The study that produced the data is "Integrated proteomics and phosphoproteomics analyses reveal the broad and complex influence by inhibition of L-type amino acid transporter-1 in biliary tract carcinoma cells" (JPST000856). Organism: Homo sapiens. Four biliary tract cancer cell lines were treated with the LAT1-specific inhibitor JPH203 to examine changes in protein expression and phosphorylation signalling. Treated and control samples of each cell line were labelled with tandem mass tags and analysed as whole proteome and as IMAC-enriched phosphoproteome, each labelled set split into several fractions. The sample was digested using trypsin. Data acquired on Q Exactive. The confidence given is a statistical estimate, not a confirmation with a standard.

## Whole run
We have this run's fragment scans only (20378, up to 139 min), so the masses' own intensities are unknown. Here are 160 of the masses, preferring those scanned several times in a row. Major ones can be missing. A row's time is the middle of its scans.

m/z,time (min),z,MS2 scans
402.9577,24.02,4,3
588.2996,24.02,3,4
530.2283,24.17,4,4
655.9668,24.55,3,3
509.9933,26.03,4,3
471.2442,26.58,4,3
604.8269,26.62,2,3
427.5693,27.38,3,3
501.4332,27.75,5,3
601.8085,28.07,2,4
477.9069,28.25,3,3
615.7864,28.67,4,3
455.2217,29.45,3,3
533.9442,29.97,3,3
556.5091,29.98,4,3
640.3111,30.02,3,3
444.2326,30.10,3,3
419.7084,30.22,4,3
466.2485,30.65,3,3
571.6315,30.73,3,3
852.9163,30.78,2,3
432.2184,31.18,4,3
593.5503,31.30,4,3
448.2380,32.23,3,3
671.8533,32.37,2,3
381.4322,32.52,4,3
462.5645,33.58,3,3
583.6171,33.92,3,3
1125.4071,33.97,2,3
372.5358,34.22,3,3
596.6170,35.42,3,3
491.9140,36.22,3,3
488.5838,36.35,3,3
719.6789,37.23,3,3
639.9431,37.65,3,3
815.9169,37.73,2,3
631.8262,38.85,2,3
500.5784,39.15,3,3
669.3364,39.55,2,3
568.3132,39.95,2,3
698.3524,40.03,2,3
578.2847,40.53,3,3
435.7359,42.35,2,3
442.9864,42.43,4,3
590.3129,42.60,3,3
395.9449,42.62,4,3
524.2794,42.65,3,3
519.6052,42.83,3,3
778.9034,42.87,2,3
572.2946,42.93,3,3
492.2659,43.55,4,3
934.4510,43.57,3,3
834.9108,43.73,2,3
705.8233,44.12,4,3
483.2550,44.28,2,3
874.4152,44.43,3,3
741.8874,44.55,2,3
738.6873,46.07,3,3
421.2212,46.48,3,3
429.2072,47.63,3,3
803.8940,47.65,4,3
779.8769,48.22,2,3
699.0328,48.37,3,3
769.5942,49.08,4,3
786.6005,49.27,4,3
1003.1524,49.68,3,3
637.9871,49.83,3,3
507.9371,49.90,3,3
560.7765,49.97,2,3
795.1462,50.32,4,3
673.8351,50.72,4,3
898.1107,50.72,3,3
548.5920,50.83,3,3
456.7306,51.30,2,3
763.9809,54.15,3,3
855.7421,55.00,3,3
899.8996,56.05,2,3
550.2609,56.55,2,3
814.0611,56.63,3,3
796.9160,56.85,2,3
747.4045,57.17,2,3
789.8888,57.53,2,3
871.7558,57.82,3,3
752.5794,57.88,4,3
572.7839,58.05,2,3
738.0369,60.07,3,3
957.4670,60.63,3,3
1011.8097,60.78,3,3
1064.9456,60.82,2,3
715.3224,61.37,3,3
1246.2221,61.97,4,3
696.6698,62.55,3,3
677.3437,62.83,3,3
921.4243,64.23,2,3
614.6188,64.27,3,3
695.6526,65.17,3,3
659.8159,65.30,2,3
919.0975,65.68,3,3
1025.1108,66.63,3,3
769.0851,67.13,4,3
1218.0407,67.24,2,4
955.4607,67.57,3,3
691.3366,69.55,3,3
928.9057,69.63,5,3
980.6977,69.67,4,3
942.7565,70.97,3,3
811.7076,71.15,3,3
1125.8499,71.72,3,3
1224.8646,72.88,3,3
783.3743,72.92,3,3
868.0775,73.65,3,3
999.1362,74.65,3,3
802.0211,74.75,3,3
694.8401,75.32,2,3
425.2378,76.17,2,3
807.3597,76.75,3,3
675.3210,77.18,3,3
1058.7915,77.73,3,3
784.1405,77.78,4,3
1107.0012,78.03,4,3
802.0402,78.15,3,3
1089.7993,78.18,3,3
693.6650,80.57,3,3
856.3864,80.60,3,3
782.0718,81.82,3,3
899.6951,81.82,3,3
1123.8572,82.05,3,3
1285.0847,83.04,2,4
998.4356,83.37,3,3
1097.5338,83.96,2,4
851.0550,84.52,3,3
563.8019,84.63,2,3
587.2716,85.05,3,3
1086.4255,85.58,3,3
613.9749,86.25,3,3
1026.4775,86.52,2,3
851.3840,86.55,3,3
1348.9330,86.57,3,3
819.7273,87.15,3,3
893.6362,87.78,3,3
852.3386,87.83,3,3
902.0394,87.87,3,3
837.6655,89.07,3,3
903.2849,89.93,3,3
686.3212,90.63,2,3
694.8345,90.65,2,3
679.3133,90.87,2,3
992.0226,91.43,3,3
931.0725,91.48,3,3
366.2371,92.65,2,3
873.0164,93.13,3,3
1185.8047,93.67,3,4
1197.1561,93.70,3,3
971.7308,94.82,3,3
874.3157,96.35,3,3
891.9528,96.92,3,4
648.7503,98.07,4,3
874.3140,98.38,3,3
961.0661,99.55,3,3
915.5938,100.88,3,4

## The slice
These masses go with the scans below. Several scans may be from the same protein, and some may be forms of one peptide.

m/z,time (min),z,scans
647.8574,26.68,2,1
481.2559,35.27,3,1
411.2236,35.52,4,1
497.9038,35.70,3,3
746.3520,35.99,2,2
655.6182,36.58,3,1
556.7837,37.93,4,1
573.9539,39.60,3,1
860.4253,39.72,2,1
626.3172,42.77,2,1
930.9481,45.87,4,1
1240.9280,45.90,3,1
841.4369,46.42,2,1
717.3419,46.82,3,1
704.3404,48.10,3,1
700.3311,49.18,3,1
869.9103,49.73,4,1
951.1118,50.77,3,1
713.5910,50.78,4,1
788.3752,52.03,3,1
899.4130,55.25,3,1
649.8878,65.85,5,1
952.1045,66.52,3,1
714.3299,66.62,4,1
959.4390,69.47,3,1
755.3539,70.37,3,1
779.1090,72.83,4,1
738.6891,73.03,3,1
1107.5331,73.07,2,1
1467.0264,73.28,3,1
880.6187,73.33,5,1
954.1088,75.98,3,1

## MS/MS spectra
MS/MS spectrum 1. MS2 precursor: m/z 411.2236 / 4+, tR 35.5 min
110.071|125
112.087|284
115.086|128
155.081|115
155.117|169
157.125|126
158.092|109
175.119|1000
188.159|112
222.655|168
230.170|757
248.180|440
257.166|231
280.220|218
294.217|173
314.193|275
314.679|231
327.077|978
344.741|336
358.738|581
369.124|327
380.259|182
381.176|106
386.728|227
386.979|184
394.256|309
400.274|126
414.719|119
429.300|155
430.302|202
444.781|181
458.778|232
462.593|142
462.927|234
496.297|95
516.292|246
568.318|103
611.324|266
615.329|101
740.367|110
First choice: (tmt)-K(tmt)EAEDS(ph)LRR
Reliability: very strong
Assignments:
m/z 112.087: imm(R-17)
m/z 158.092: y(1)-17
m/z 175.119: y(1)
m/z 222.655: y(3)^2
m/z 230.170: whole tag
m/z 257.166: y(4)-98^2
m/z 294.217: b(1)^2
m/z 314.193: y(2)-17
m/z 314.679: y(5)-98^2
m/z 358.738: b(2)^2
m/z 386.728: prec-98^4
m/z 386.979: prec-98^4+i
m/z 394.256: b(3)^2
m/z 414.719: y(7)-98^2
m/z 458.778: b(4)^2
m/z 516.292: b(5)^2

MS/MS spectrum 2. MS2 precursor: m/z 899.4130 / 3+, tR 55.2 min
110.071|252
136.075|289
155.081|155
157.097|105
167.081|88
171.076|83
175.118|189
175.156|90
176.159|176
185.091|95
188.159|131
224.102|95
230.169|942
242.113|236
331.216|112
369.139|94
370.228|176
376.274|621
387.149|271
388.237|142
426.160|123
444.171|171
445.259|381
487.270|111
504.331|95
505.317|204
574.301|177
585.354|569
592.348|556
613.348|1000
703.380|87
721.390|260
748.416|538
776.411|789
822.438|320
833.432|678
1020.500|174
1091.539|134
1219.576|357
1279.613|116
First choice: (tmt)-TGGPAYGPSSDVSTAS(ph)ETESEK(tmt) with an M+1 precursor
Reliability: strong
Assignments:
m/z 136.075: imm(Y)
m/z 155.081: internal GP
m/z 157.097: internal PS-28
m/z 167.081: internal PS-18
m/z 185.091: internal PS
m/z 224.102: internal GPS-18
m/z 230.169: whole tag
m/z 242.113: internal GPS
m/z 331.216: b(1)
m/z 370.228: b(2)-18
m/z 376.274: y(1)
m/z 387.149: internal PSSD
m/z 388.237: b(2)
m/z 445.259: b(3)
m/z 505.317: y(2)
m/z 585.354: a(5)
m/z 592.348: y(3)
m/z 613.348: b(5)
m/z 703.380: y(4)-18
m/z 721.390: y(4)
m/z 748.416: a(6)
m/z 776.411: b(6)
m/z 822.438: y(5)
m/z 833.432: b(7)
m/z 1020.500: y(7)-98
m/z 1091.539: y(8)-98
m/z 1219.576: b(11)
m/z 1279.613: y(10)-98

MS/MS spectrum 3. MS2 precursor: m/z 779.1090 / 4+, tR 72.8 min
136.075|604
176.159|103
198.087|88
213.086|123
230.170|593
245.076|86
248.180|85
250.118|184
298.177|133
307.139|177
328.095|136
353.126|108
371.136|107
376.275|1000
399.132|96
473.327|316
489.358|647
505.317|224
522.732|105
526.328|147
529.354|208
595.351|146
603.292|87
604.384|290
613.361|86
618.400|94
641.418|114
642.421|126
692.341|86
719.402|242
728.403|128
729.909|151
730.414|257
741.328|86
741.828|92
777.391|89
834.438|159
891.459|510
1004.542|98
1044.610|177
First choice: (tmt)-RGT(ph)S(ph)PRPPEGGLGYS(ph)QLGDDDLK(tmt)
Reliability: weak
Not ruled out: (tmt)-RGT(ph)S(ph)PRPPEGGLGY(ph)SQLGDDDLK(tmt) - very weak
The peaks do not settle the modification site.
Assignments for the leading candidate:
m/z 136.075: imm(Y)
m/z 230.170: whole tag
m/z 376.275: y(1)
m/z 489.358: y(2)
m/z 522.732: b(6)^2
m/z 526.328: b(3)-98
m/z 604.384: y(3)
m/z 692.341: b(11)-98^2
m/z 741.328: b(11)^2
m/z 741.828: b(11)^2+i
m/z 777.391: b(13)-98^2
m/z 834.438: y(5)
m/z 891.459: y(6)
m/z 1004.542: y(7)

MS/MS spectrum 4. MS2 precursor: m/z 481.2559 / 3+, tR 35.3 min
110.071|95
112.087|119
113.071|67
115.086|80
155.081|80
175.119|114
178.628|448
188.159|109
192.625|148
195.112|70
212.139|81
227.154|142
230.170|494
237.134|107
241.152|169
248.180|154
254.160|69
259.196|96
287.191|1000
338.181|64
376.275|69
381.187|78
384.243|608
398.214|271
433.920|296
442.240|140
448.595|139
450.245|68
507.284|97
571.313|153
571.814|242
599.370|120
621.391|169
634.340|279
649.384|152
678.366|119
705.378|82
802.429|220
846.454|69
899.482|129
First choice: (tmt)-GPPPAPRPTS(ph)R
Reliability: weak
Not ruled out: (tmt)-GPPPAPRPT(ph)SR - weak
The peaks do not settle the modification site.
Assignments for the leading candidate:
m/z 112.087: imm(R-17)
m/z 175.119: y(1)
m/z 230.170: whole tag
m/z 259.196: a(1)
m/z 287.191: b(1)
m/z 384.243: b(2)
m/z 442.240: y(4)-98
m/z 448.595: prec-98^3
m/z 621.391: a(5)
m/z 649.384: b(5)

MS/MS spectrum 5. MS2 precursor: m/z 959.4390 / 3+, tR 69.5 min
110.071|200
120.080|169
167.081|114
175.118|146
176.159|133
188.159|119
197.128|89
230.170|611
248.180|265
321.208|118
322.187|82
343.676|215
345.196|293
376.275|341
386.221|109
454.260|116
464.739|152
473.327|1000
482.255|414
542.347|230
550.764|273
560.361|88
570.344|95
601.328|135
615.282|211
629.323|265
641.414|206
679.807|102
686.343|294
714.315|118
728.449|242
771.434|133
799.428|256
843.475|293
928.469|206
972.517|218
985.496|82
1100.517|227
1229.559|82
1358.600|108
First choice: (tmt)-DHFGLEGDEESTM(ox)LEDSVS(ph)PK(tmt)
Reliability: strong
Not ruled out: (tmt)-DHFGLEGDEESTM(ox)LEDS(ph)VSPK(tmt) - very weak
The peaks do not settle the modification site.
Assignments for the leading candidate:
m/z 110.071: imm(H)
m/z 120.080: imm(F)
m/z 230.170: whole tag
m/z 321.208: y(4)-98^2
m/z 343.676: b(4)^2
m/z 345.196: b(1)
m/z 376.275: y(1)
m/z 454.260: a(2)
m/z 464.739: b(6)^2
m/z 473.327: y(2)
m/z 482.255: b(2)
m/z 542.347: y(3)-98
m/z 550.764: b(8)^2
m/z 601.328: a(3)
m/z 615.282: b(9)^2
m/z 629.323: b(3)
m/z 641.414: y(4)-98
m/z 679.807: b(10)^2
m/z 686.343: b(4)
m/z 714.315: b(11)-18^2
m/z 728.449: y(5)-98
m/z 771.434: a(5)
m/z 799.428: b(5)
m/z 843.475: y(6)-98
m/z 928.469: b(6)
m/z 972.517: y(7)-98
m/z 985.496: b(7)
m/z 1100.517: b(8)
m/z 1229.559: b(9)
m/z 1358.600: b(10)

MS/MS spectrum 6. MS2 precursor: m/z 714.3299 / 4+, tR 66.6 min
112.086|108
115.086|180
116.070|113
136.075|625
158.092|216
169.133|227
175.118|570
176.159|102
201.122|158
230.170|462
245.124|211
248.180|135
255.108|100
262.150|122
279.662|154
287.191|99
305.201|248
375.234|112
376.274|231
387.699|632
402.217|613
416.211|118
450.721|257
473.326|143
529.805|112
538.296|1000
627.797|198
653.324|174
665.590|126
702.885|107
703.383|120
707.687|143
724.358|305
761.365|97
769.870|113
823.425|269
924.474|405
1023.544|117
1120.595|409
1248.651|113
First choice: (tmt)-GN(deam)RT(ph)DGS(ph)ISGDRQPVTVADYISR
Reliability: strong
Assignments:
m/z 112.086: imm(R-17)
m/z 136.075: imm(Y)
m/z 158.092: y(1)-17
m/z 175.118: y(1)
m/z 201.122: internal IS
m/z 230.170: whole tag
m/z 245.124: y(2)-17
m/z 262.150: y(2)
m/z 279.662: b(3)^2
m/z 287.191: b(1)
m/z 375.234: y(3)
m/z 402.217: b(2)
m/z 538.296: y(4)
m/z 653.324: y(5)
m/z 702.885: y(12)^2
m/z 703.383: y(12)^2+i
m/z 724.358: y(6)
m/z 823.425: y(7)
m/z 924.474: y(8)
m/z 1023.544: y(9)
m/z 1120.595: y(10)
m/z 1248.651: y(11)

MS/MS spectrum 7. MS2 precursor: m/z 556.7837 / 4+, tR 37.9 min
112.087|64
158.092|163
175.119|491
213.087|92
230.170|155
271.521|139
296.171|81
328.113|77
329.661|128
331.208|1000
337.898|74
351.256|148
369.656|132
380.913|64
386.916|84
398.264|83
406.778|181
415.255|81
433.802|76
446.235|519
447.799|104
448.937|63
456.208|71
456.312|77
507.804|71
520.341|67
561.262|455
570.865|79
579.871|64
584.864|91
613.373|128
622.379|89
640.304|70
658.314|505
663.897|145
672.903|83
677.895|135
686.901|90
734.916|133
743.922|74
First choice: (tmt)-K(tmt)RS(ph)VQEGENPDDGVR
Reliability: very strong
Assignments:
m/z 112.087: imm(R-17)
m/z 158.092: y(1)-17
m/z 175.119: y(1)
m/z 213.087: internal PD
m/z 230.170: whole tag
m/z 328.113: internal PDD
m/z 329.661: y(6)^2
m/z 331.208: y(3)
m/z 406.778: b(3)-98^2
m/z 446.235: y(4)
m/z 456.312: b(4)-98^2
m/z 520.341: b(5)-98^2
m/z 561.262: y(5)
m/z 584.864: b(6)-98^2
m/z 613.373: b(7)-98^2
m/z 640.304: y(6)-18
m/z 658.314: y(6)
m/z 677.895: b(8)-98^2
m/z 734.916: b(9)-98^2

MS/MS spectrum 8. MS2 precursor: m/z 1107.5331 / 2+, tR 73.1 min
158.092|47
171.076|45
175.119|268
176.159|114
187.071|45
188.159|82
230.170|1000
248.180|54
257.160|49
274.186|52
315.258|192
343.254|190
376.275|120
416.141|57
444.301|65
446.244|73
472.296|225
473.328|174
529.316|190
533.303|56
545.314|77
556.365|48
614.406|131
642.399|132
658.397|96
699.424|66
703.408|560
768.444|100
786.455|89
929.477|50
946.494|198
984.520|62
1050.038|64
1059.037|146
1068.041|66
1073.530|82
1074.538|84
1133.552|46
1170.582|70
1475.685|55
First choice: (tmt)-LEGLGSS(ph)EADQDGLASTVR
Reliability: strong
Not ruled out: (tmt)-LEGLGS(ph)SEADQDGLASTVR - very weak
The peaks do not settle the modification site.
Assignments for the leading candidate:
m/z 158.092: y(1)-17
m/z 175.119: y(1)
m/z 187.071: internal EG
m/z 230.170: whole tag
m/z 257.160: y(2)-17
m/z 274.186: y(2)
m/z 315.258: a(1)
m/z 343.254: b(1)
m/z 416.141: internal DQDG
m/z 444.301: a(2)
m/z 472.296: b(2)
m/z 529.316: b(3)
m/z 533.303: y(5)
m/z 614.406: a(4)
m/z 642.399: b(4)
m/z 699.424: b(5)
m/z 703.408: y(7)
m/z 768.444: b(6)-18
m/z 786.455: b(6)
m/z 946.494: y(9)
m/z 984.520: b(8)-98
m/z 1170.582: b(10)-98

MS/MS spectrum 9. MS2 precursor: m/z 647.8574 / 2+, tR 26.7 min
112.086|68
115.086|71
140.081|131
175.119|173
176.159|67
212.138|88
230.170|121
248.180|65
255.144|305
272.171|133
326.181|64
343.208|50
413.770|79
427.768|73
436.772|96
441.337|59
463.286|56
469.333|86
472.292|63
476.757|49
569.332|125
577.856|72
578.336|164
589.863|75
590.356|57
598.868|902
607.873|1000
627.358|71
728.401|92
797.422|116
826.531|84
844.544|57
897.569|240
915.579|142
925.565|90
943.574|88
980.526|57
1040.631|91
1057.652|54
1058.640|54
First choice: no confident match

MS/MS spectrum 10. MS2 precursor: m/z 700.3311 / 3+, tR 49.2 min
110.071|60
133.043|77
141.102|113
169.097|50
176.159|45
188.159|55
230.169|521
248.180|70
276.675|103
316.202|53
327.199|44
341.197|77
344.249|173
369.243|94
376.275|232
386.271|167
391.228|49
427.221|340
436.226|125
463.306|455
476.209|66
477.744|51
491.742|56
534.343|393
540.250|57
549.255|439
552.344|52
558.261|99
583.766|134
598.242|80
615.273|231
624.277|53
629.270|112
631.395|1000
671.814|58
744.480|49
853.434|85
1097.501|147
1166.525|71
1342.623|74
First choice: (tmt)-RPS(ph)EGDEDC(cam)LPASK(tmt)
Reliability: very strong
Assignments:
m/z 133.043: imm(C(cam))
m/z 141.102: internal PA-28
m/z 169.097: internal PA
m/z 230.169: whole tag
m/z 276.675: b(3)-98^2
m/z 316.202: y(4)^2
m/z 341.197: b(4)-98^2
m/z 376.275: y(1)
m/z 386.271: b(1)
m/z 427.221: b(6)-98^2
m/z 463.306: y(2)
m/z 476.209: b(6)^2
m/z 491.742: b(7)-98^2
m/z 534.343: y(3)
m/z 549.255: b(8)-98^2
m/z 552.344: b(3)-98
m/z 598.242: b(8)^2
m/z 629.270: b(9)-98^2
m/z 631.395: y(4)
m/z 744.480: y(5)
m/z 853.434: b(6)-98
m/z 1097.501: b(8)-98

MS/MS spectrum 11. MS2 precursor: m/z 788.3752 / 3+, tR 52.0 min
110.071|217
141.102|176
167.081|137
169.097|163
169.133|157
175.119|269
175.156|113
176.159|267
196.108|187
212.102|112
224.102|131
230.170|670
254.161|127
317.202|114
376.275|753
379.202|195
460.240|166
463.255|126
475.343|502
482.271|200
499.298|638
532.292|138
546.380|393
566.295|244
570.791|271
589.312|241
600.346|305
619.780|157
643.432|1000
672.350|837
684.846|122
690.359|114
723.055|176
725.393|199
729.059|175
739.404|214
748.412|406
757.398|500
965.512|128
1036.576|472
First choice: (tmt)-SSGAGT(ph)PRHS(ph)PTLPEPGGLR
Reliability: strong
Assignments:
m/z 110.071: imm(H)
m/z 175.119: y(1)
m/z 212.102: internal PGG
m/z 230.170: whole tag
m/z 317.202: b(1)
m/z 463.255: b(8)-98^2
m/z 482.271: y(5)-17
m/z 499.298: y(5)
m/z 532.292: b(4)
m/z 589.312: b(5)
m/z 672.350: b(6)-98
m/z 725.393: y(7)
m/z 748.412: y(14)-98^2
m/z 1036.576: y(10)

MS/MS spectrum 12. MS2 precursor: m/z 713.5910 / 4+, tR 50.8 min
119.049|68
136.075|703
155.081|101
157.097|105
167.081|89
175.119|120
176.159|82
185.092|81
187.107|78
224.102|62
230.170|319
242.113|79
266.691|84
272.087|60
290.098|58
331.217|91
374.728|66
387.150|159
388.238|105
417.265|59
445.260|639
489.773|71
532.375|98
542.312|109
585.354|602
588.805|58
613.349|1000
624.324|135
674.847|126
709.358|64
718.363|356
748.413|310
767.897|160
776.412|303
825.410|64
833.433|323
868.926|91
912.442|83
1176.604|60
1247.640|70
First choice: (tmt)-TGGPAYGPSSDVSTAS(ph)ETESEK(tmt)R
Reliability: strong
Not ruled out: (tmt)-TGGPAYGPSSDVSTASET(ph)ESEK(tmt)R - very weak
The peaks do not settle the modification site.
Assignments for the leading candidate:
m/z 136.075: imm(Y)
m/z 155.081: internal GP
m/z 157.097: internal PS-28
m/z 167.081: internal PS-18
m/z 175.119: y(1)
m/z 185.092: internal PS
m/z 187.107: internal VS
m/z 224.102: internal GPS-18
m/z 230.170: whole tag
m/z 242.113: internal GPS
m/z 266.691: y(2)^2
m/z 272.087: internal SSD-18
m/z 290.098: internal SSD
m/z 331.217: b(1)
m/z 374.728: y(4)^2
m/z 387.150: internal PSSD
m/z 388.238: b(2)
m/z 417.265: a(3)
m/z 445.260: b(3)
m/z 489.773: y(6)^2
m/z 532.375: y(2)
m/z 542.312: b(4)
m/z 585.354: a(5)
m/z 588.805: y(8)-98^2
m/z 613.349: b(5)
m/z 624.324: y(9)-98^2
m/z 674.847: y(10)-98^2
m/z 718.363: y(11)-98^2
m/z 748.413: a(6)
m/z 767.897: y(12)-98^2
m/z 776.412: b(6)
m/z 825.410: y(13)-98^2
m/z 833.433: b(7)
m/z 868.926: y(14)-98^2
m/z 912.442: y(15)-98^2
m/z 1176.604: y(8)-98
m/z 1247.640: y(9)-98

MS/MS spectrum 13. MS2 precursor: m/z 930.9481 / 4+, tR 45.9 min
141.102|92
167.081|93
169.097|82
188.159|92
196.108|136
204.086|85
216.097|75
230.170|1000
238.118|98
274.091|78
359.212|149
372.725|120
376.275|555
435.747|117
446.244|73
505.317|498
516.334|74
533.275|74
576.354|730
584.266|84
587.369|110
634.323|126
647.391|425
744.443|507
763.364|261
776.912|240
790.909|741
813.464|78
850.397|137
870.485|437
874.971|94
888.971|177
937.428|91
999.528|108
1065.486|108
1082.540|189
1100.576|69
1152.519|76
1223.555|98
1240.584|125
First choice: (tmt)-ESSTESSQSAK(tmt)PVSGQDTSGNTEGS(ph)PAAEK(tmt)
Reliability: very strong
Assignments:
m/z 141.102: internal PA-28
m/z 169.097: internal PA
m/z 216.097: internal SQ
m/z 230.170: whole tag
m/z 359.212: b(1)
m/z 372.725: y(5)^2
m/z 376.275: y(1)
m/z 435.747: y(7)-98^2
m/z 446.244: b(2)
m/z 505.317: y(2)
m/z 516.334: internal SAK(tmt)
m/z 533.275: b(3)
m/z 576.354: y(3)
m/z 584.266: internal PVSGQD
m/z 634.323: b(4)
m/z 647.391: y(4)
m/z 744.443: y(5)
m/z 763.364: b(5)
m/z 790.909: b(11)^2
m/z 813.464: y(6)-98
m/z 850.397: b(6)
m/z 870.485: y(7)-98
m/z 888.971: b(13)^2
m/z 937.428: b(7)
m/z 999.528: y(8)-98
m/z 1065.486: b(8)
m/z 1082.540: b(17)^2
m/z 1100.576: y(9)-98
m/z 1152.519: b(9)
m/z 1223.555: b(10)

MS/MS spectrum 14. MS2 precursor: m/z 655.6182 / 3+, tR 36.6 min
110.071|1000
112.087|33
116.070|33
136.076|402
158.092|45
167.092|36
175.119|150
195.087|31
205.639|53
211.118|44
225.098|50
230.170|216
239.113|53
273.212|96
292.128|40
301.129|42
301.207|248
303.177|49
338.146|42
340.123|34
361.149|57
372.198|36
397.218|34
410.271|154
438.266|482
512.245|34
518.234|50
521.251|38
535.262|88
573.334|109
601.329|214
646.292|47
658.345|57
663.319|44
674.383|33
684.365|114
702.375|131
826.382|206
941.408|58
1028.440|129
First choice: (tmt)-AHYTHSDYQYS(ph)QR
Reliability: very strong
Assignments:
m/z 110.071: imm(H)
m/z 112.087: imm(R-17)
m/z 136.076: imm(Y)
m/z 158.092: y(1)-17
m/z 175.119: y(1)
m/z 211.118: internal TH-28
m/z 225.098: internal HS
m/z 230.170: whole tag
m/z 239.113: internal TH
m/z 273.212: a(1)
m/z 292.128: internal YQ
m/z 301.129: internal HY
m/z 301.207: b(1)
m/z 303.177: y(2)
m/z 340.123: internal HSD
m/z 372.198: y(3)-98
m/z 410.271: a(2)
m/z 438.266: b(2)
m/z 512.245: b(7)-18^2
m/z 521.251: b(7)^2
m/z 535.262: y(4)-98
m/z 573.334: a(3)
m/z 601.329: b(3)
m/z 663.319: y(5)-98
m/z 674.383: a(4)
m/z 684.365: b(4)-18
m/z 702.375: b(4)
m/z 826.382: y(6)-98
m/z 941.408: y(7)-98
m/z 1028.440: y(8)-98

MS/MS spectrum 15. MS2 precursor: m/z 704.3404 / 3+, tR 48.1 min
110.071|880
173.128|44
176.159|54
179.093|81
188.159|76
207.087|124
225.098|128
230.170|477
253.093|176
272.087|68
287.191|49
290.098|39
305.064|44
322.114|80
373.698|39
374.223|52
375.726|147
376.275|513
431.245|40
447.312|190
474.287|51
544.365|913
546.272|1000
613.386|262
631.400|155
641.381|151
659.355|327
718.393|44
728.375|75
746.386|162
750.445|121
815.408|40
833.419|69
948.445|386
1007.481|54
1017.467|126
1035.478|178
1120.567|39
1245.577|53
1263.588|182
First choice: (tmt)-GSGDISSDSIDHS(ph)PAK(tmt)
Reliability: very strong
Assignments:
m/z 110.071: imm(H)
m/z 225.098: internal DH-28
m/z 230.170: whole tag
m/z 253.093: internal DH
m/z 272.087: internal SSD-18
m/z 287.191: b(1)
m/z 290.098: internal SSD
m/z 305.064: internal HS(ph)
m/z 374.223: b(2)
m/z 375.726: y(5)-98^2
m/z 376.275: y(1)
m/z 431.245: b(3)
m/z 447.312: y(2)
m/z 544.365: y(3)
m/z 546.272: b(4)
m/z 613.386: y(4)-98
m/z 659.355: b(5)
m/z 718.393: a(6)
m/z 728.375: b(6)-18
m/z 746.386: b(6)
m/z 750.445: y(5)-98
m/z 815.408: b(7)-18
m/z 833.419: b(7)
m/z 948.445: b(8)
m/z 1007.481: a(9)
m/z 1017.467: b(9)-18
m/z 1035.478: b(9)
m/z 1245.577: b(11)-18
m/z 1263.588: b(11)

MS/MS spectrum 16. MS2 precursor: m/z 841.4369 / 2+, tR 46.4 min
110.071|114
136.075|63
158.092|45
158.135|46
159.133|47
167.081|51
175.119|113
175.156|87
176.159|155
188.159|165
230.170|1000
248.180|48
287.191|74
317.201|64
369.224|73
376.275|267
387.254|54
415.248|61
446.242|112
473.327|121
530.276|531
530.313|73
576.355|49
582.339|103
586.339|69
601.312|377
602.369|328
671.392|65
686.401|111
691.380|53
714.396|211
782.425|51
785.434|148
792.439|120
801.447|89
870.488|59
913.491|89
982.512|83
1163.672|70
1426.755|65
First choice: (tmt)-GQDAIAQS(ph)PEK(tmt)
Reliability: very strong
Assignments:
m/z 230.170: whole tag
m/z 287.191: b(1)
m/z 376.275: y(1)
m/z 387.254: a(2)
m/z 415.248: b(2)
m/z 530.276: b(3)
m/z 601.312: b(4)
m/z 602.369: y(3)
m/z 671.392: y(4)-98
m/z 686.401: a(5)
m/z 714.396: b(5)
m/z 785.434: b(6)
m/z 792.439: prec-98^2
m/z 870.488: y(6)-98
m/z 913.491: b(7)
m/z 982.512: b(8)-98

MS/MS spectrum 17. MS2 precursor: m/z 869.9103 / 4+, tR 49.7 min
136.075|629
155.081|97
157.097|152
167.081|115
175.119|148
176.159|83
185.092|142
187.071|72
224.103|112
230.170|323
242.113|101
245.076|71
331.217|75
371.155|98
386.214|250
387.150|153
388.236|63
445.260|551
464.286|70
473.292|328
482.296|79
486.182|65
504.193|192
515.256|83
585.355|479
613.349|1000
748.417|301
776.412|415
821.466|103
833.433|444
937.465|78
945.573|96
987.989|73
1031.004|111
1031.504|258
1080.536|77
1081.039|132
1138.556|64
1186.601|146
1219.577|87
First choice: (tmt)-TGGPAYGPSSDVS(ph)TASETESEK(tmt)REEPNR
Reliability: very weak
Not ruled out: (tmt)-TGGPAYGPSSDVSTAS(ph)ETESEK(tmt)REEPNR - very weak; (tmt)-TGGPAYGPSSDVSTASETES(ph)EK(tmt)REEPNR - very weak; (tmt)-TGGPAYGPSSDVST(ph)ASETESEK(tmt)REEPNR - very weak
The peaks do not settle the modification site.
Assignments for the leading candidate:
m/z 136.075: imm(Y)
m/z 155.081: internal GP
m/z 157.097: internal PS-28
m/z 167.081: internal PS-18
m/z 175.119: y(1)
m/z 185.092: internal PS
m/z 224.103: internal GPS-18
m/z 230.170: whole tag
m/z 242.113: internal GPS
m/z 331.217: b(1)
m/z 386.214: y(3)
m/z 387.150: internal PSSD
m/z 388.236: b(2)
m/z 445.260: b(3)
m/z 515.256: y(4)
m/z 585.355: a(5)
m/z 613.349: b(5)
m/z 748.417: a(6)
m/z 776.412: b(6)
m/z 833.433: b(7)
m/z 937.465: y(14)-17^2
m/z 987.989: y(15)-17^2
m/z 1031.004: y(16)-98^2
m/z 1031.504: y(16)-98^2+i
m/z 1080.536: y(17)-98^2
m/z 1081.039: y(17)-98^2+i
m/z 1219.577: b(11)

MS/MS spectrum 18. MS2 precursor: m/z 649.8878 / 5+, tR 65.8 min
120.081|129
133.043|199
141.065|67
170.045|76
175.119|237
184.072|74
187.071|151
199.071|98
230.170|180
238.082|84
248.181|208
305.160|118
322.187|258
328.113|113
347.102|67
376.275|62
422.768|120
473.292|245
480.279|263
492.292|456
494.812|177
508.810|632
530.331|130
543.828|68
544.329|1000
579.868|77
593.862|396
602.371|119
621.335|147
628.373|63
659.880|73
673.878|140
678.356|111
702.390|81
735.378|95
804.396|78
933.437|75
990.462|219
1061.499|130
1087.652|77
First choice: (tmt)-K(tmt)QETAAVC(cam)GET(ph)DEEAGES(ph)GGEGIFR
Reliability: very strong
Assignments:
m/z 120.081: imm(F)
m/z 133.043: imm(C(cam))
m/z 175.119: y(1)
m/z 187.071: internal GE
m/z 230.170: whole tag
m/z 305.160: y(2)-17
m/z 322.187: y(2)
m/z 347.102: internal C(cam)GE
m/z 422.768: b(3)^2
m/z 473.292: b(4)^2
m/z 492.292: y(4)
m/z 508.810: b(5)^2
m/z 544.329: b(6)^2
m/z 593.862: b(7)^2
m/z 621.335: y(5)
m/z 673.878: b(8)^2
m/z 678.356: y(6)
m/z 702.390: b(9)^2
m/z 735.378: y(7)
m/z 804.396: y(8)-98
m/z 933.437: y(9)-98
m/z 990.462: y(10)-98
m/z 1061.499: y(11)-98
m/z 1087.652: b(6)

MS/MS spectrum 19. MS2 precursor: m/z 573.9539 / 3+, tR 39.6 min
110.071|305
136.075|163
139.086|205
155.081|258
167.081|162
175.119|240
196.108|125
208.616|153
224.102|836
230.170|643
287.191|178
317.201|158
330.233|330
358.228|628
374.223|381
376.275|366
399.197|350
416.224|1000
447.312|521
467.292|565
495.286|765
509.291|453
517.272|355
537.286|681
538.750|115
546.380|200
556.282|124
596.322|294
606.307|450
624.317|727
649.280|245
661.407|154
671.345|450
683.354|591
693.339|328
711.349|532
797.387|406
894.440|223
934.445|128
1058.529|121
First choice: (tmt)-GAHPS(ph)GGADDVAK(tmt)
Reliability: very strong
Assignments:
m/z 110.071: imm(H)
m/z 230.170: whole tag
m/z 287.191: b(1)
m/z 330.233: a(2)
m/z 358.228: b(2)
m/z 376.275: y(1)
m/z 447.312: y(2)
m/z 467.292: a(3)
m/z 495.286: b(3)
m/z 538.750: b(10)-98^2
m/z 546.380: y(3)
m/z 661.407: y(4)

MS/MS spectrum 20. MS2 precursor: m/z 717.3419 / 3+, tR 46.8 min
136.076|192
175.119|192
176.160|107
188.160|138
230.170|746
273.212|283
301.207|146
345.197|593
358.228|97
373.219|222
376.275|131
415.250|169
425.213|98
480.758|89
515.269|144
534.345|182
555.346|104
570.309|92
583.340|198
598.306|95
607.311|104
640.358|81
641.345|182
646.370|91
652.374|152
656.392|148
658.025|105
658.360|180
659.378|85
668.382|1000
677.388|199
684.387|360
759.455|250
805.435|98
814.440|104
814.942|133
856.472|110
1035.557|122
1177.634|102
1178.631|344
First choice: (tmt)-DPAGAYRS(ph)PS(ph)PQGTK(tmt)
Reliability: very strong
Assignments:
m/z 136.076: imm(Y)
m/z 230.170: whole tag
m/z 345.197: b(1)
m/z 376.275: y(1)
m/z 480.758: b(7)^2
m/z 515.269: b(8)-98^2
m/z 534.345: y(3)
m/z 570.309: b(4)
m/z 641.345: b(5)
m/z 759.455: y(5)

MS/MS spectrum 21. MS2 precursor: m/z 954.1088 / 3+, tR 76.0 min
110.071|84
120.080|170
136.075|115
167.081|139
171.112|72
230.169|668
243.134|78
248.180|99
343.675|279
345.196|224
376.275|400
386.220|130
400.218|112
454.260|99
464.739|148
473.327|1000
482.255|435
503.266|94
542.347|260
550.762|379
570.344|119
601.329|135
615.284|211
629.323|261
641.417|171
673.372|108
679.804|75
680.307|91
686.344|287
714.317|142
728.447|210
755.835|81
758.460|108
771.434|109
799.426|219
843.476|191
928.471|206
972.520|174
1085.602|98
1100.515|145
Compared with scan 5, this peptide measures about 15.99 Da lighter. Shared peaks include scan 5's b(6), b(6)^2, b(8), b(8)^2, b(9)^2, b(10)^2, y(1) and y(2).
First choice: (tmt)-DHFGLEGDEESTMLEDSVS(ph)PK(tmt)
Reliability: very strong
Assignments:
m/z 110.071: imm(H)
m/z 120.080: imm(F)
m/z 171.112: internal GL
m/z 230.169: whole tag
m/z 243.134: internal LE
m/z 343.675: b(4)^2
m/z 345.196: b(1)
m/z 376.275: y(1)
m/z 400.218: b(5)^2
m/z 454.260: a(2)
m/z 464.739: b(6)^2
m/z 473.327: y(2)
m/z 482.255: b(2)
m/z 542.347: y(3)-98
m/z 550.762: b(8)^2
m/z 601.329: a(3)
m/z 615.284: b(9)^2
m/z 629.323: b(3)
m/z 641.417: y(4)-98
m/z 679.804: b(10)^2
m/z 680.307: b(10)^2+i
m/z 686.344: b(4)
m/z 714.317: b(11)-18^2
m/z 728.447: y(5)-98
m/z 771.434: a(5)
m/z 799.426: b(5)
m/z 843.476: y(6)-98
m/z 928.471: b(6)
m/z 972.520: y(7)-98
m/z 1085.602: y(8)-98
m/z 1100.515: b(8)

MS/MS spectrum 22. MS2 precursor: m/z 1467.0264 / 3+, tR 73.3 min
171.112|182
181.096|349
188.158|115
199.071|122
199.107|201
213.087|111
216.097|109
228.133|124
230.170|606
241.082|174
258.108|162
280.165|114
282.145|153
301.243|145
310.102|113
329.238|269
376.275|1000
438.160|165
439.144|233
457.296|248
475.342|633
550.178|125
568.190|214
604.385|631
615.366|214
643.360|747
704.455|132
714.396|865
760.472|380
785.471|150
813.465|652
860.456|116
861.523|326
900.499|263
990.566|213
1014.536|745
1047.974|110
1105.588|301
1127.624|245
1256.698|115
First choice: (tmt)-VQGEAVSNIQENTQT(ph)PTVQEESEEEEVDETGVEVK(tmt)
Reliability: weak
Not ruled out: (tmt)-VQGEAVSNIQENTQTPTVQEES(ph)EEEEVDETGVEVK(tmt) - very weak; (tmt)-VQGEAVSNIQENT(ph)QTPTVQEESEEEEVDETGVEVK(tmt) - very weak; (tmt)-VQGEAVSNIQENTQTPT(ph)VQEESEEEEVDETGVEVK(tmt) - very weak
The peaks do not settle the modification site.
Assignments for the leading candidate:
m/z 171.112: internal AV
m/z 181.096: internal PT-18
m/z 199.107: internal PT
m/z 216.097: internal NT
m/z 228.133: internal NI
m/z 230.170: whole tag
m/z 258.108: internal QE
m/z 301.243: a(1)
m/z 329.238: b(1)
m/z 376.275: y(1)
m/z 457.296: b(2)
m/z 475.342: y(2)
m/z 604.385: y(3)
m/z 615.366: a(4)
m/z 643.360: b(4)
m/z 714.396: b(5)
m/z 760.472: y(5)
m/z 785.471: a(6)
m/z 813.465: b(6)
m/z 861.523: y(6)
m/z 900.499: b(7)
m/z 990.566: y(7)
m/z 1014.536: b(8)
m/z 1105.588: y(8)
m/z 1127.624: b(9)

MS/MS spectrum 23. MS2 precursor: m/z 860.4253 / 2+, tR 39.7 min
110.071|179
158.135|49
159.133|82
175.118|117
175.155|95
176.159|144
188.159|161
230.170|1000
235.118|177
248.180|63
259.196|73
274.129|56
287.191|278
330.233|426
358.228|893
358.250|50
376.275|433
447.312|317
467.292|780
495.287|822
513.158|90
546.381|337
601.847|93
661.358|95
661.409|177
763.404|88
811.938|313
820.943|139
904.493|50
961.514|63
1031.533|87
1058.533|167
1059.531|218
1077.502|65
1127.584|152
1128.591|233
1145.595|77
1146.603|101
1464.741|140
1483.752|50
Same neutral mass as scan 19, at another charge and at about the same time. The peaks in common include that scan's b(1), b(2), b(3), y(1), y(2), y(3) and y(4).
First choice: (tmt)-GAHPS(ph)GGADDVAK(tmt)
Reliability: very strong
Assignments:
m/z 110.071: imm(H)
m/z 230.170: whole tag
m/z 235.118: internal HP
m/z 259.196: a(1)
m/z 287.191: b(1)
m/z 330.233: a(2)
m/z 358.228: b(2)
m/z 376.275: y(1)
m/z 447.312: y(2)
m/z 467.292: a(3)
m/z 495.287: b(3)
m/z 546.381: y(3)
m/z 661.358: b(5)-98
m/z 661.409: y(4)
m/z 904.493: y(7)
m/z 961.514: y(8)
m/z 1127.584: y(10)-98

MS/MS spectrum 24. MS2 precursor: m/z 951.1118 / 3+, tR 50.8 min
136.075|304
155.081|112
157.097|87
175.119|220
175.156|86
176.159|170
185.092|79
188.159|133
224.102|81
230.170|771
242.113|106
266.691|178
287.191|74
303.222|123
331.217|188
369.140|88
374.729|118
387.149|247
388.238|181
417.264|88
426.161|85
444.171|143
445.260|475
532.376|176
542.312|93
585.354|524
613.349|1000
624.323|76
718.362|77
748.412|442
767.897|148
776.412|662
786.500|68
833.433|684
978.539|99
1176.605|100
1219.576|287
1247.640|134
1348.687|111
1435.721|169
Same neutral mass as scan 12, in a different charge state and at about the same time. Shared peaks include scan 12's b(4), b(5), b(6), b(7), y(1), y(2), y(2)^2 and y(4)^2.
First choice: (tmt)-TGGPAYGPSSDVSTAS(ph)ETESEK(tmt)R
Reliability: moderate
Assignments:
m/z 136.075: imm(Y)
m/z 155.081: internal GP
m/z 157.097: internal PS-28
m/z 175.119: y(1)
m/z 185.092: internal PS
m/z 224.102: internal GPS-18
m/z 230.170: whole tag
m/z 242.113: internal GPS
m/z 266.691: y(2)^2
m/z 303.222: a(1)
m/z 331.217: b(1)
m/z 374.729: y(4)^2
m/z 387.149: internal PSSD
m/z 388.238: b(2)
m/z 417.264: a(3)
m/z 445.260: b(3)
m/z 532.376: y(2)
m/z 542.312: b(4)
m/z 585.354: a(5)
m/z 613.349: b(5)
m/z 624.323: y(9)-98^2
m/z 718.362: y(11)-98^2
m/z 748.412: a(6)
m/z 767.897: y(12)-98^2
m/z 776.412: b(6)
m/z 833.433: b(7)
m/z 978.539: y(6)
m/z 1176.605: y(8)-98
m/z 1219.576: b(11)
m/z 1247.640: y(9)-98
m/z 1348.687: y(10)-98
m/z 1435.721: y(11)-98

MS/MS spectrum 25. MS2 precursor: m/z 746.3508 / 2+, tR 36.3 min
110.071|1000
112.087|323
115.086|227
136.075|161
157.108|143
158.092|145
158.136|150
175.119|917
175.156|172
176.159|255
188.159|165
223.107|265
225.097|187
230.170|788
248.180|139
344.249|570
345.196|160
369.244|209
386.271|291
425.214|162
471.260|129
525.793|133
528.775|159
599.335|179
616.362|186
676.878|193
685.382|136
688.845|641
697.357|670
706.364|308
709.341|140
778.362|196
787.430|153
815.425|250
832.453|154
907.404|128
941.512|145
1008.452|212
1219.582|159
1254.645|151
First choice: (tmt)-RTES(ph)FHSYR
Reliability: very strong
Assignments:
m/z 110.071: imm(H)
m/z 112.087: imm(R-17)
m/z 136.075: imm(Y)
m/z 157.108: y(1)-18
m/z 158.092: y(1)-17
m/z 175.119: y(1)
m/z 225.097: internal HS
m/z 230.170: whole tag
m/z 386.271: b(1)
m/z 425.214: y(3)
m/z 528.775: b(7)-98^2
m/z 599.335: b(3)-17
m/z 616.362: b(3)
m/z 685.382: b(4)-98
m/z 697.357: prec-98^2
m/z 709.341: y(5)
m/z 778.362: y(6)-98
m/z 832.453: b(5)-98
m/z 907.404: y(7)-98
m/z 1008.452: y(8)-98

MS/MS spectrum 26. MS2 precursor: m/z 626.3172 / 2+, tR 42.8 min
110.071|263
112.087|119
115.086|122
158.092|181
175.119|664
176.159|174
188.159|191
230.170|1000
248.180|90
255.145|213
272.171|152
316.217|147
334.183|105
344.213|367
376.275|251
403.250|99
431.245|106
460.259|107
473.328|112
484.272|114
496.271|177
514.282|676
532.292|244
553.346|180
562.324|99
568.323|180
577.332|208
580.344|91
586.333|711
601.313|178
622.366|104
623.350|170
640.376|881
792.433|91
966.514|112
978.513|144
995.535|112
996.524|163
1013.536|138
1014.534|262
First choice: (tmt)-NST(ph)PPSLAR
Reliability: strong
Assignments:
m/z 112.087: imm(R-17)
m/z 158.092: y(1)-17
m/z 175.119: y(1)
m/z 230.170: whole tag
m/z 316.217: a(1)
m/z 344.213: b(1)
m/z 403.250: a(2)
m/z 431.245: b(2)
m/z 514.282: b(3)-98
m/z 577.332: prec-98^2
m/z 622.366: y(6)-18
m/z 623.350: y(6)-17
m/z 640.376: y(6)

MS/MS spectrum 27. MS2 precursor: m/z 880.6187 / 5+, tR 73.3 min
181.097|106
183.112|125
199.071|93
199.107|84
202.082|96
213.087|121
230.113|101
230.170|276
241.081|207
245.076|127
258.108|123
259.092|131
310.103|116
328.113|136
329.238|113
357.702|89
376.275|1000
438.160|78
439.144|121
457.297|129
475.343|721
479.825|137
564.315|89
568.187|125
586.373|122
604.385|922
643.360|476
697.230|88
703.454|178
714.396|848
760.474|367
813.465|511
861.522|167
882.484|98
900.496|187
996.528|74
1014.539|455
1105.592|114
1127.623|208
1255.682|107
First choice: (tmt)-VQGEAVSNIQENTQT(ph)PTVQEESEEEEVDETGVEVK(tmt)
Reliability: weak
Not ruled out: (tmt)-VQGEAVSNIQENTQTPTVQEES(ph)EEEEVDETGVEVK(tmt) - very weak; (tmt)-VQGEAVSNIQENT(ph)QTPTVQEESEEEEVDETGVEVK(tmt) - very weak; (tmt)-VQGEAVSNIQENTQTPT(ph)VQEESEEEEVDETGVEVK(tmt) - very weak
The peaks do not settle the modification site.
Assignments for the leading candidate:
m/z 181.097: internal PT-18
m/z 199.107: internal PT
m/z 202.082: internal SN
m/z 230.113: internal TQ
m/z 230.170: whole tag
m/z 241.081: internal EE-18
m/z 245.076: internal DE
m/z 258.108: internal QE
m/z 259.092: internal EE
m/z 329.238: b(1)
m/z 376.275: y(1)
m/z 457.297: b(2)
m/z 475.343: y(2)
m/z 586.373: y(3)-18
m/z 604.385: y(3)
m/z 643.360: b(4)
m/z 703.454: y(4)
m/z 714.396: b(5)
m/z 760.474: y(5)
m/z 813.465: b(6)
m/z 861.522: y(6)
m/z 882.484: b(7)-18
m/z 900.496: b(7)
m/z 996.528: b(8)-18
m/z 1014.539: b(8)
m/z 1105.592: y(8)
m/z 1127.623: b(9)
m/z 1255.682: b(10)

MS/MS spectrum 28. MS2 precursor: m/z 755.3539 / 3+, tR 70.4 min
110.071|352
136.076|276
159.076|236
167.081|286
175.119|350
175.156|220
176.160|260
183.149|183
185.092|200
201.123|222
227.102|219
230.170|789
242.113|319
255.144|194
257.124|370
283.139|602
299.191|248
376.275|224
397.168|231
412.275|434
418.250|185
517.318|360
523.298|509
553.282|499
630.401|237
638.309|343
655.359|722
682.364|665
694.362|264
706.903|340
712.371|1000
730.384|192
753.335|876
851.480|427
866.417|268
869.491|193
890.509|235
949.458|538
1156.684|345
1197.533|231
First choice: no peptide assigned

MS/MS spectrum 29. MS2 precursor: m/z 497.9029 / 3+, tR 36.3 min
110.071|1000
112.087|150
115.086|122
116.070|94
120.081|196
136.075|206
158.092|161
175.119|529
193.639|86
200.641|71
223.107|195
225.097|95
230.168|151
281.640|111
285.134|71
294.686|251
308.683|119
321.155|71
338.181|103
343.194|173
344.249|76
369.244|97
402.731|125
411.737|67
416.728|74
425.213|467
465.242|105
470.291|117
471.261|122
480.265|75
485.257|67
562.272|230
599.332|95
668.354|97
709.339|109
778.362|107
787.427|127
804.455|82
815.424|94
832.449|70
Same neutral mass as scan 25, at another charge and at about the same time. Shared peaks include scan 25's y(1), y(3) and y(5).
First choice: (tmt)-RTES(ph)FHSYR
Reliability: very strong
Assignments:
m/z 110.071: imm(H)
m/z 112.087: imm(R-17)
m/z 120.081: imm(F)
m/z 136.075: imm(Y)
m/z 158.092: y(1)-17
m/z 175.119: y(1)
m/z 193.639: b(1)^2
m/z 225.097: internal HS
m/z 230.168: whole tag
m/z 281.640: y(4)^2
m/z 285.134: internal FH
m/z 308.683: b(3)^2
m/z 321.155: y(2)-17
m/z 338.181: y(2)
m/z 343.194: b(4)-98^2
m/z 416.728: b(5)-98^2
m/z 425.213: y(3)
m/z 465.242: prec-98^3
m/z 470.291: b(2)-17
m/z 485.257: b(6)-98^2
m/z 562.272: y(4)
m/z 599.332: b(3)-17
m/z 709.339: y(5)
m/z 778.362: y(6)-98
m/z 832.449: b(5)-98

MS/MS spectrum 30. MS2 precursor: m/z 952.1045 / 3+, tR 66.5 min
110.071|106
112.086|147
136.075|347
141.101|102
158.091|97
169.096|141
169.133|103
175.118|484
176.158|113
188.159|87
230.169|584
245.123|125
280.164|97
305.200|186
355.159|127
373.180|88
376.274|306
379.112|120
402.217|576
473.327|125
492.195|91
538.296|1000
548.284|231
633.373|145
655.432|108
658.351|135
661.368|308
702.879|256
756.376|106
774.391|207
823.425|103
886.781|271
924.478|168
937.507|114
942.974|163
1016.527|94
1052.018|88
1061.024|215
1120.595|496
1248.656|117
The same neutral mass as scan 6, in a different charge state and at about the same time. The peaks in common include scan 6's b(2), y(1), y(4), y(7), y(8), y(10), y(11) and y(12)^2.
First choice: (tmt)-GN(deam)RT(ph)DGS(ph)ISGDRQPVTVADYISR
Reliability: strong
Assignments:
m/z 112.086: imm(R-17)
m/z 136.075: imm(Y)
m/z 158.091: y(1)-17
m/z 175.118: y(1)
m/z 230.169: whole tag
m/z 245.123: y(2)-17
m/z 402.217: b(2)
m/z 538.296: y(4)
m/z 702.879: y(12)^2
m/z 756.376: b(5)-98
m/z 823.425: y(7)
m/z 924.478: y(8)
m/z 1120.595: y(10)
m/z 1248.656: y(11)

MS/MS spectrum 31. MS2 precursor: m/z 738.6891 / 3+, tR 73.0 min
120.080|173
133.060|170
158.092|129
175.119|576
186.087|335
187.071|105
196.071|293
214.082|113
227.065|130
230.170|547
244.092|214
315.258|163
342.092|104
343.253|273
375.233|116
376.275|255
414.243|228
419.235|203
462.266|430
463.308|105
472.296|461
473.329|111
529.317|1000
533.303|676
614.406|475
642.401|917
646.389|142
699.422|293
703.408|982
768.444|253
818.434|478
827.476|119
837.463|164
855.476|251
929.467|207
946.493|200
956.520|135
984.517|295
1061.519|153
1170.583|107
Same neutral mass as scan 8, in a different charge state and at about the same time. A modification may sit on another residue here, which would move the fragments between the two sites. The peaks in common include scan 8's b(2), b(3), b(4), b(5), y(1), y(5), y(7) and y(9).
First choice: (tmt)-LEGLGS(ph)SEADQDGLASTVR
Reliability: weak
Not ruled out: (tmt)-LEGLGSS(ph)EADQDGLASTVR - very weak
The peaks do not settle the modification site.
Assignments for the leading candidate:
m/z 158.092: y(1)-17
m/z 175.119: y(1)
m/z 187.071: internal EG
m/z 230.170: whole tag
m/z 244.092: internal DQ
m/z 315.258: a(1)
m/z 343.253: b(1)
m/z 375.233: y(3)
m/z 462.266: y(4)
m/z 472.296: b(2)
m/z 529.317: b(3)
m/z 533.303: y(5)
m/z 614.406: a(4)
m/z 642.401: b(4)
m/z 646.389: y(6)
m/z 699.422: b(5)
m/z 703.408: y(7)
m/z 768.444: b(6)-98
m/z 818.434: y(8)
m/z 855.476: b(7)-98
m/z 929.467: y(9)-17
m/z 946.493: y(9)
m/z 984.517: b(8)-98
m/z 1061.519: y(10)
m/z 1170.583: b(10)-98

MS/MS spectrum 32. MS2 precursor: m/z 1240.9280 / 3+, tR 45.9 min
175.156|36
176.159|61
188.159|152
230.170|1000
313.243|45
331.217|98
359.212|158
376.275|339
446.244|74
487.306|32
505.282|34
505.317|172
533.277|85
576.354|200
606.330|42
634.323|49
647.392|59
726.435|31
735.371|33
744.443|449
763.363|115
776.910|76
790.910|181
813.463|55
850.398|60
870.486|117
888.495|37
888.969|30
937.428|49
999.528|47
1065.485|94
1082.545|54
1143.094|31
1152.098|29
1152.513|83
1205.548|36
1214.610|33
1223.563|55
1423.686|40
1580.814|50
Same neutral mass as scan 13, at another charge and at about the same time. The peaks in common include scan 13's b(11)^2, b(13)^2, b(17)^2, y(1), y(2), y(3), y(4) and y(5).
First choice: (tmt)-ESSTESSQSAK(tmt)PVSGQDTSGNTEGS(ph)PAAEK(tmt)
Reliability: strong
Assignments:
m/z 230.170: whole tag
m/z 331.217: a(1)
m/z 359.212: b(1)
m/z 376.275: y(1)
m/z 446.244: b(2)
m/z 487.306: y(2)-18
m/z 505.282: a(3)
m/z 505.317: y(2)
m/z 533.277: b(3)
m/z 576.354: y(3)
m/z 606.330: a(4)
m/z 634.323: b(4)
m/z 647.392: y(4)
m/z 726.435: y(5)-18
m/z 735.371: a(5)
m/z 744.443: y(5)
m/z 763.363: b(5)
m/z 790.910: b(11)^2
m/z 813.463: y(6)-98
m/z 850.398: b(6)
m/z 870.486: y(7)-98
m/z 888.969: b(13)^2
m/z 937.428: b(7)
m/z 999.528: y(8)-98
m/z 1065.485: b(8)
m/z 1082.545: b(17)^2
m/z 1152.513: b(9)
m/z 1205.548: b(10)-18
m/z 1214.610: y(10)-98
m/z 1223.563: b(10)
m/z 1580.814: b(11)

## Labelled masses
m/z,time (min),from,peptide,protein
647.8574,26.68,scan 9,unlabelled,-
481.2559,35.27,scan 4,(tmt)-GPPPAPRPTS(ph)R (site uncertain),FXR2
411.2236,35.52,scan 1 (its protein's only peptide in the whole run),(tmt)-K(tmt)EAEDS(ph)LRR,NARS1 (rests on one peptide)
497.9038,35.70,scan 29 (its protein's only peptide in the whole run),(tmt)-RTES(ph)FHSYR,KCTD3 (rests on one peptide)
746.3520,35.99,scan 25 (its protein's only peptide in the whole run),(tmt)-RTES(ph)FHSYR,KCTD3 (rests on one peptide)
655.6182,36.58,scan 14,(tmt)-AHYTHSDYQYS(ph)QR,PKP2
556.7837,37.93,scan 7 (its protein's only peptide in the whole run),(tmt)-K(tmt)RS(ph)VQEGENPDDGVR,RBM34 (rests on one peptide)
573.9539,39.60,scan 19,(tmt)-GAHPS(ph)GGADDVAK(tmt),CKAP4
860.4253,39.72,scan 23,(tmt)-GAHPS(ph)GGADDVAK(tmt),CKAP4
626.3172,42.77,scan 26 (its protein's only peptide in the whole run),(tmt)-NST(ph)PPSLAR,ZC2HC1A (rests on one peptide)
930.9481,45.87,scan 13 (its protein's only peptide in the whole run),(tmt)-ESSTESSQSAK(tmt)PVSGQDTSGNTEGS(ph)PAAEK(tmt),CLCC1 (rests on one peptide)
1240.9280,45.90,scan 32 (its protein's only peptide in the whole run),(tmt)-ESSTESSQSAK(tmt)PVSGQDTSGNTEGS(ph)PAAEK(tmt),CLCC1 (rests on one peptide)
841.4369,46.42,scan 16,(tmt)-GQDAIAQS(ph)PEK(tmt),SLTM
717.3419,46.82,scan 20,(tmt)-DPAGAYRS(ph)PS(ph)PQGTK(tmt),PRR12
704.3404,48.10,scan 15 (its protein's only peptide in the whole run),(tmt)-GSGDISSDSIDHS(ph)PAK(tmt),SUV39H2 (rests on one peptide)
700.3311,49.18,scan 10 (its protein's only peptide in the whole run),(tmt)-RPS(ph)EGDEDC(cam)LPASK(tmt),RPP30 (rests on one peptide)
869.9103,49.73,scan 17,(tmt)-TGGPAYGPSSDVS(ph)TASETESEK(tmt)REEPNR (only a guess),"FXR2, if the peptide is right"
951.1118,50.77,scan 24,(tmt)-TGGPAYGPSSDVSTAS(ph)ETESEK(tmt)R (uncertain),"FXR2, if the peptide is right"
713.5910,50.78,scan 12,(tmt)-TGGPAYGPSSDVSTAS(ph)ETESEK(tmt)R (site uncertain),FXR2
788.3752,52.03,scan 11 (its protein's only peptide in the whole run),(tmt)-SSGAGT(ph)PRHS(ph)PTLPEPGGLR,MEX3D (rests on one peptide)
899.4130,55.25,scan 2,(tmt)-TGGPAYGPSSDVSTAS(ph)ETESEK(tmt) with an M+1 precursor,FXR2
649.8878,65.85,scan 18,(tmt)-K(tmt)QETAAVC(cam)GET(ph)DEEAGES(ph)GGEGIFR,PRR12
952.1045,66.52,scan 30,(tmt)-GN(deam)RT(ph)DGS(ph)ISGDRQPVTVADYISR,FXR2
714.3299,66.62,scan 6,(tmt)-GN(deam)RT(ph)DGS(ph)ISGDRQPVTVADYISR,FXR2
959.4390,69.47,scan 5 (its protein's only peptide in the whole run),(tmt)-DHFGLEGDEESTM(ox)LEDSVS(ph)PK(tmt) (site uncertain),TLN1 (rests on one peptide)
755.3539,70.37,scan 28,unlabelled,-
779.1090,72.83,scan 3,(tmt)-RGT(ph)S(ph)PRPPEGGLGYS(ph)QLGDDDLK(tmt) (only a guess),"CDK11A (or a close relative), if the peptide is right"
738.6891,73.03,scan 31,(tmt)-LEGLGS(ph)SEADQDGLASTVR (site uncertain),CKAP4
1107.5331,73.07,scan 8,(tmt)-LEGLGSS(ph)EADQDGLASTVR (site uncertain),CKAP4
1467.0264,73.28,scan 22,(tmt)-VQGEAVSNIQENTQT(ph)PTVQEESEEEEVDETGVEVK(tmt) (site uncertain),NACA
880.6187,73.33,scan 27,(tmt)-VQGEAVSNIQENTQT(ph)PTVQEESEEEEVDETGVEVK(tmt) (site uncertain),NACA
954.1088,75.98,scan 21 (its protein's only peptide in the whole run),(tmt)-DHFGLEGDEESTMLEDSVS(ph)PK(tmt),TLN1 (rests on one peptide)

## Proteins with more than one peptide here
- Scans 2, 4, 6, 12 and 30: 4 peptides of RNA-binding protein FXR2 (FXR2, P51116). These scans cover residues 438-460, 491-501 and 595-617 of its 673 residues. Scans 17 and 24 may belong here too.
- Scans 8, 19, 23 and 31: 2 peptides of Cytoskeleton-associated protein 4 (CKAP4, Q07065). These scans cover residues 22-34 and 455-473 of its 602 residues.
- Scans 18 and 20: 2 peptides of Proline-rich protein 12 (PRR12, Q9ULL5). These scans cover residues 908-922 and 1551-1575 of its 2036 residues.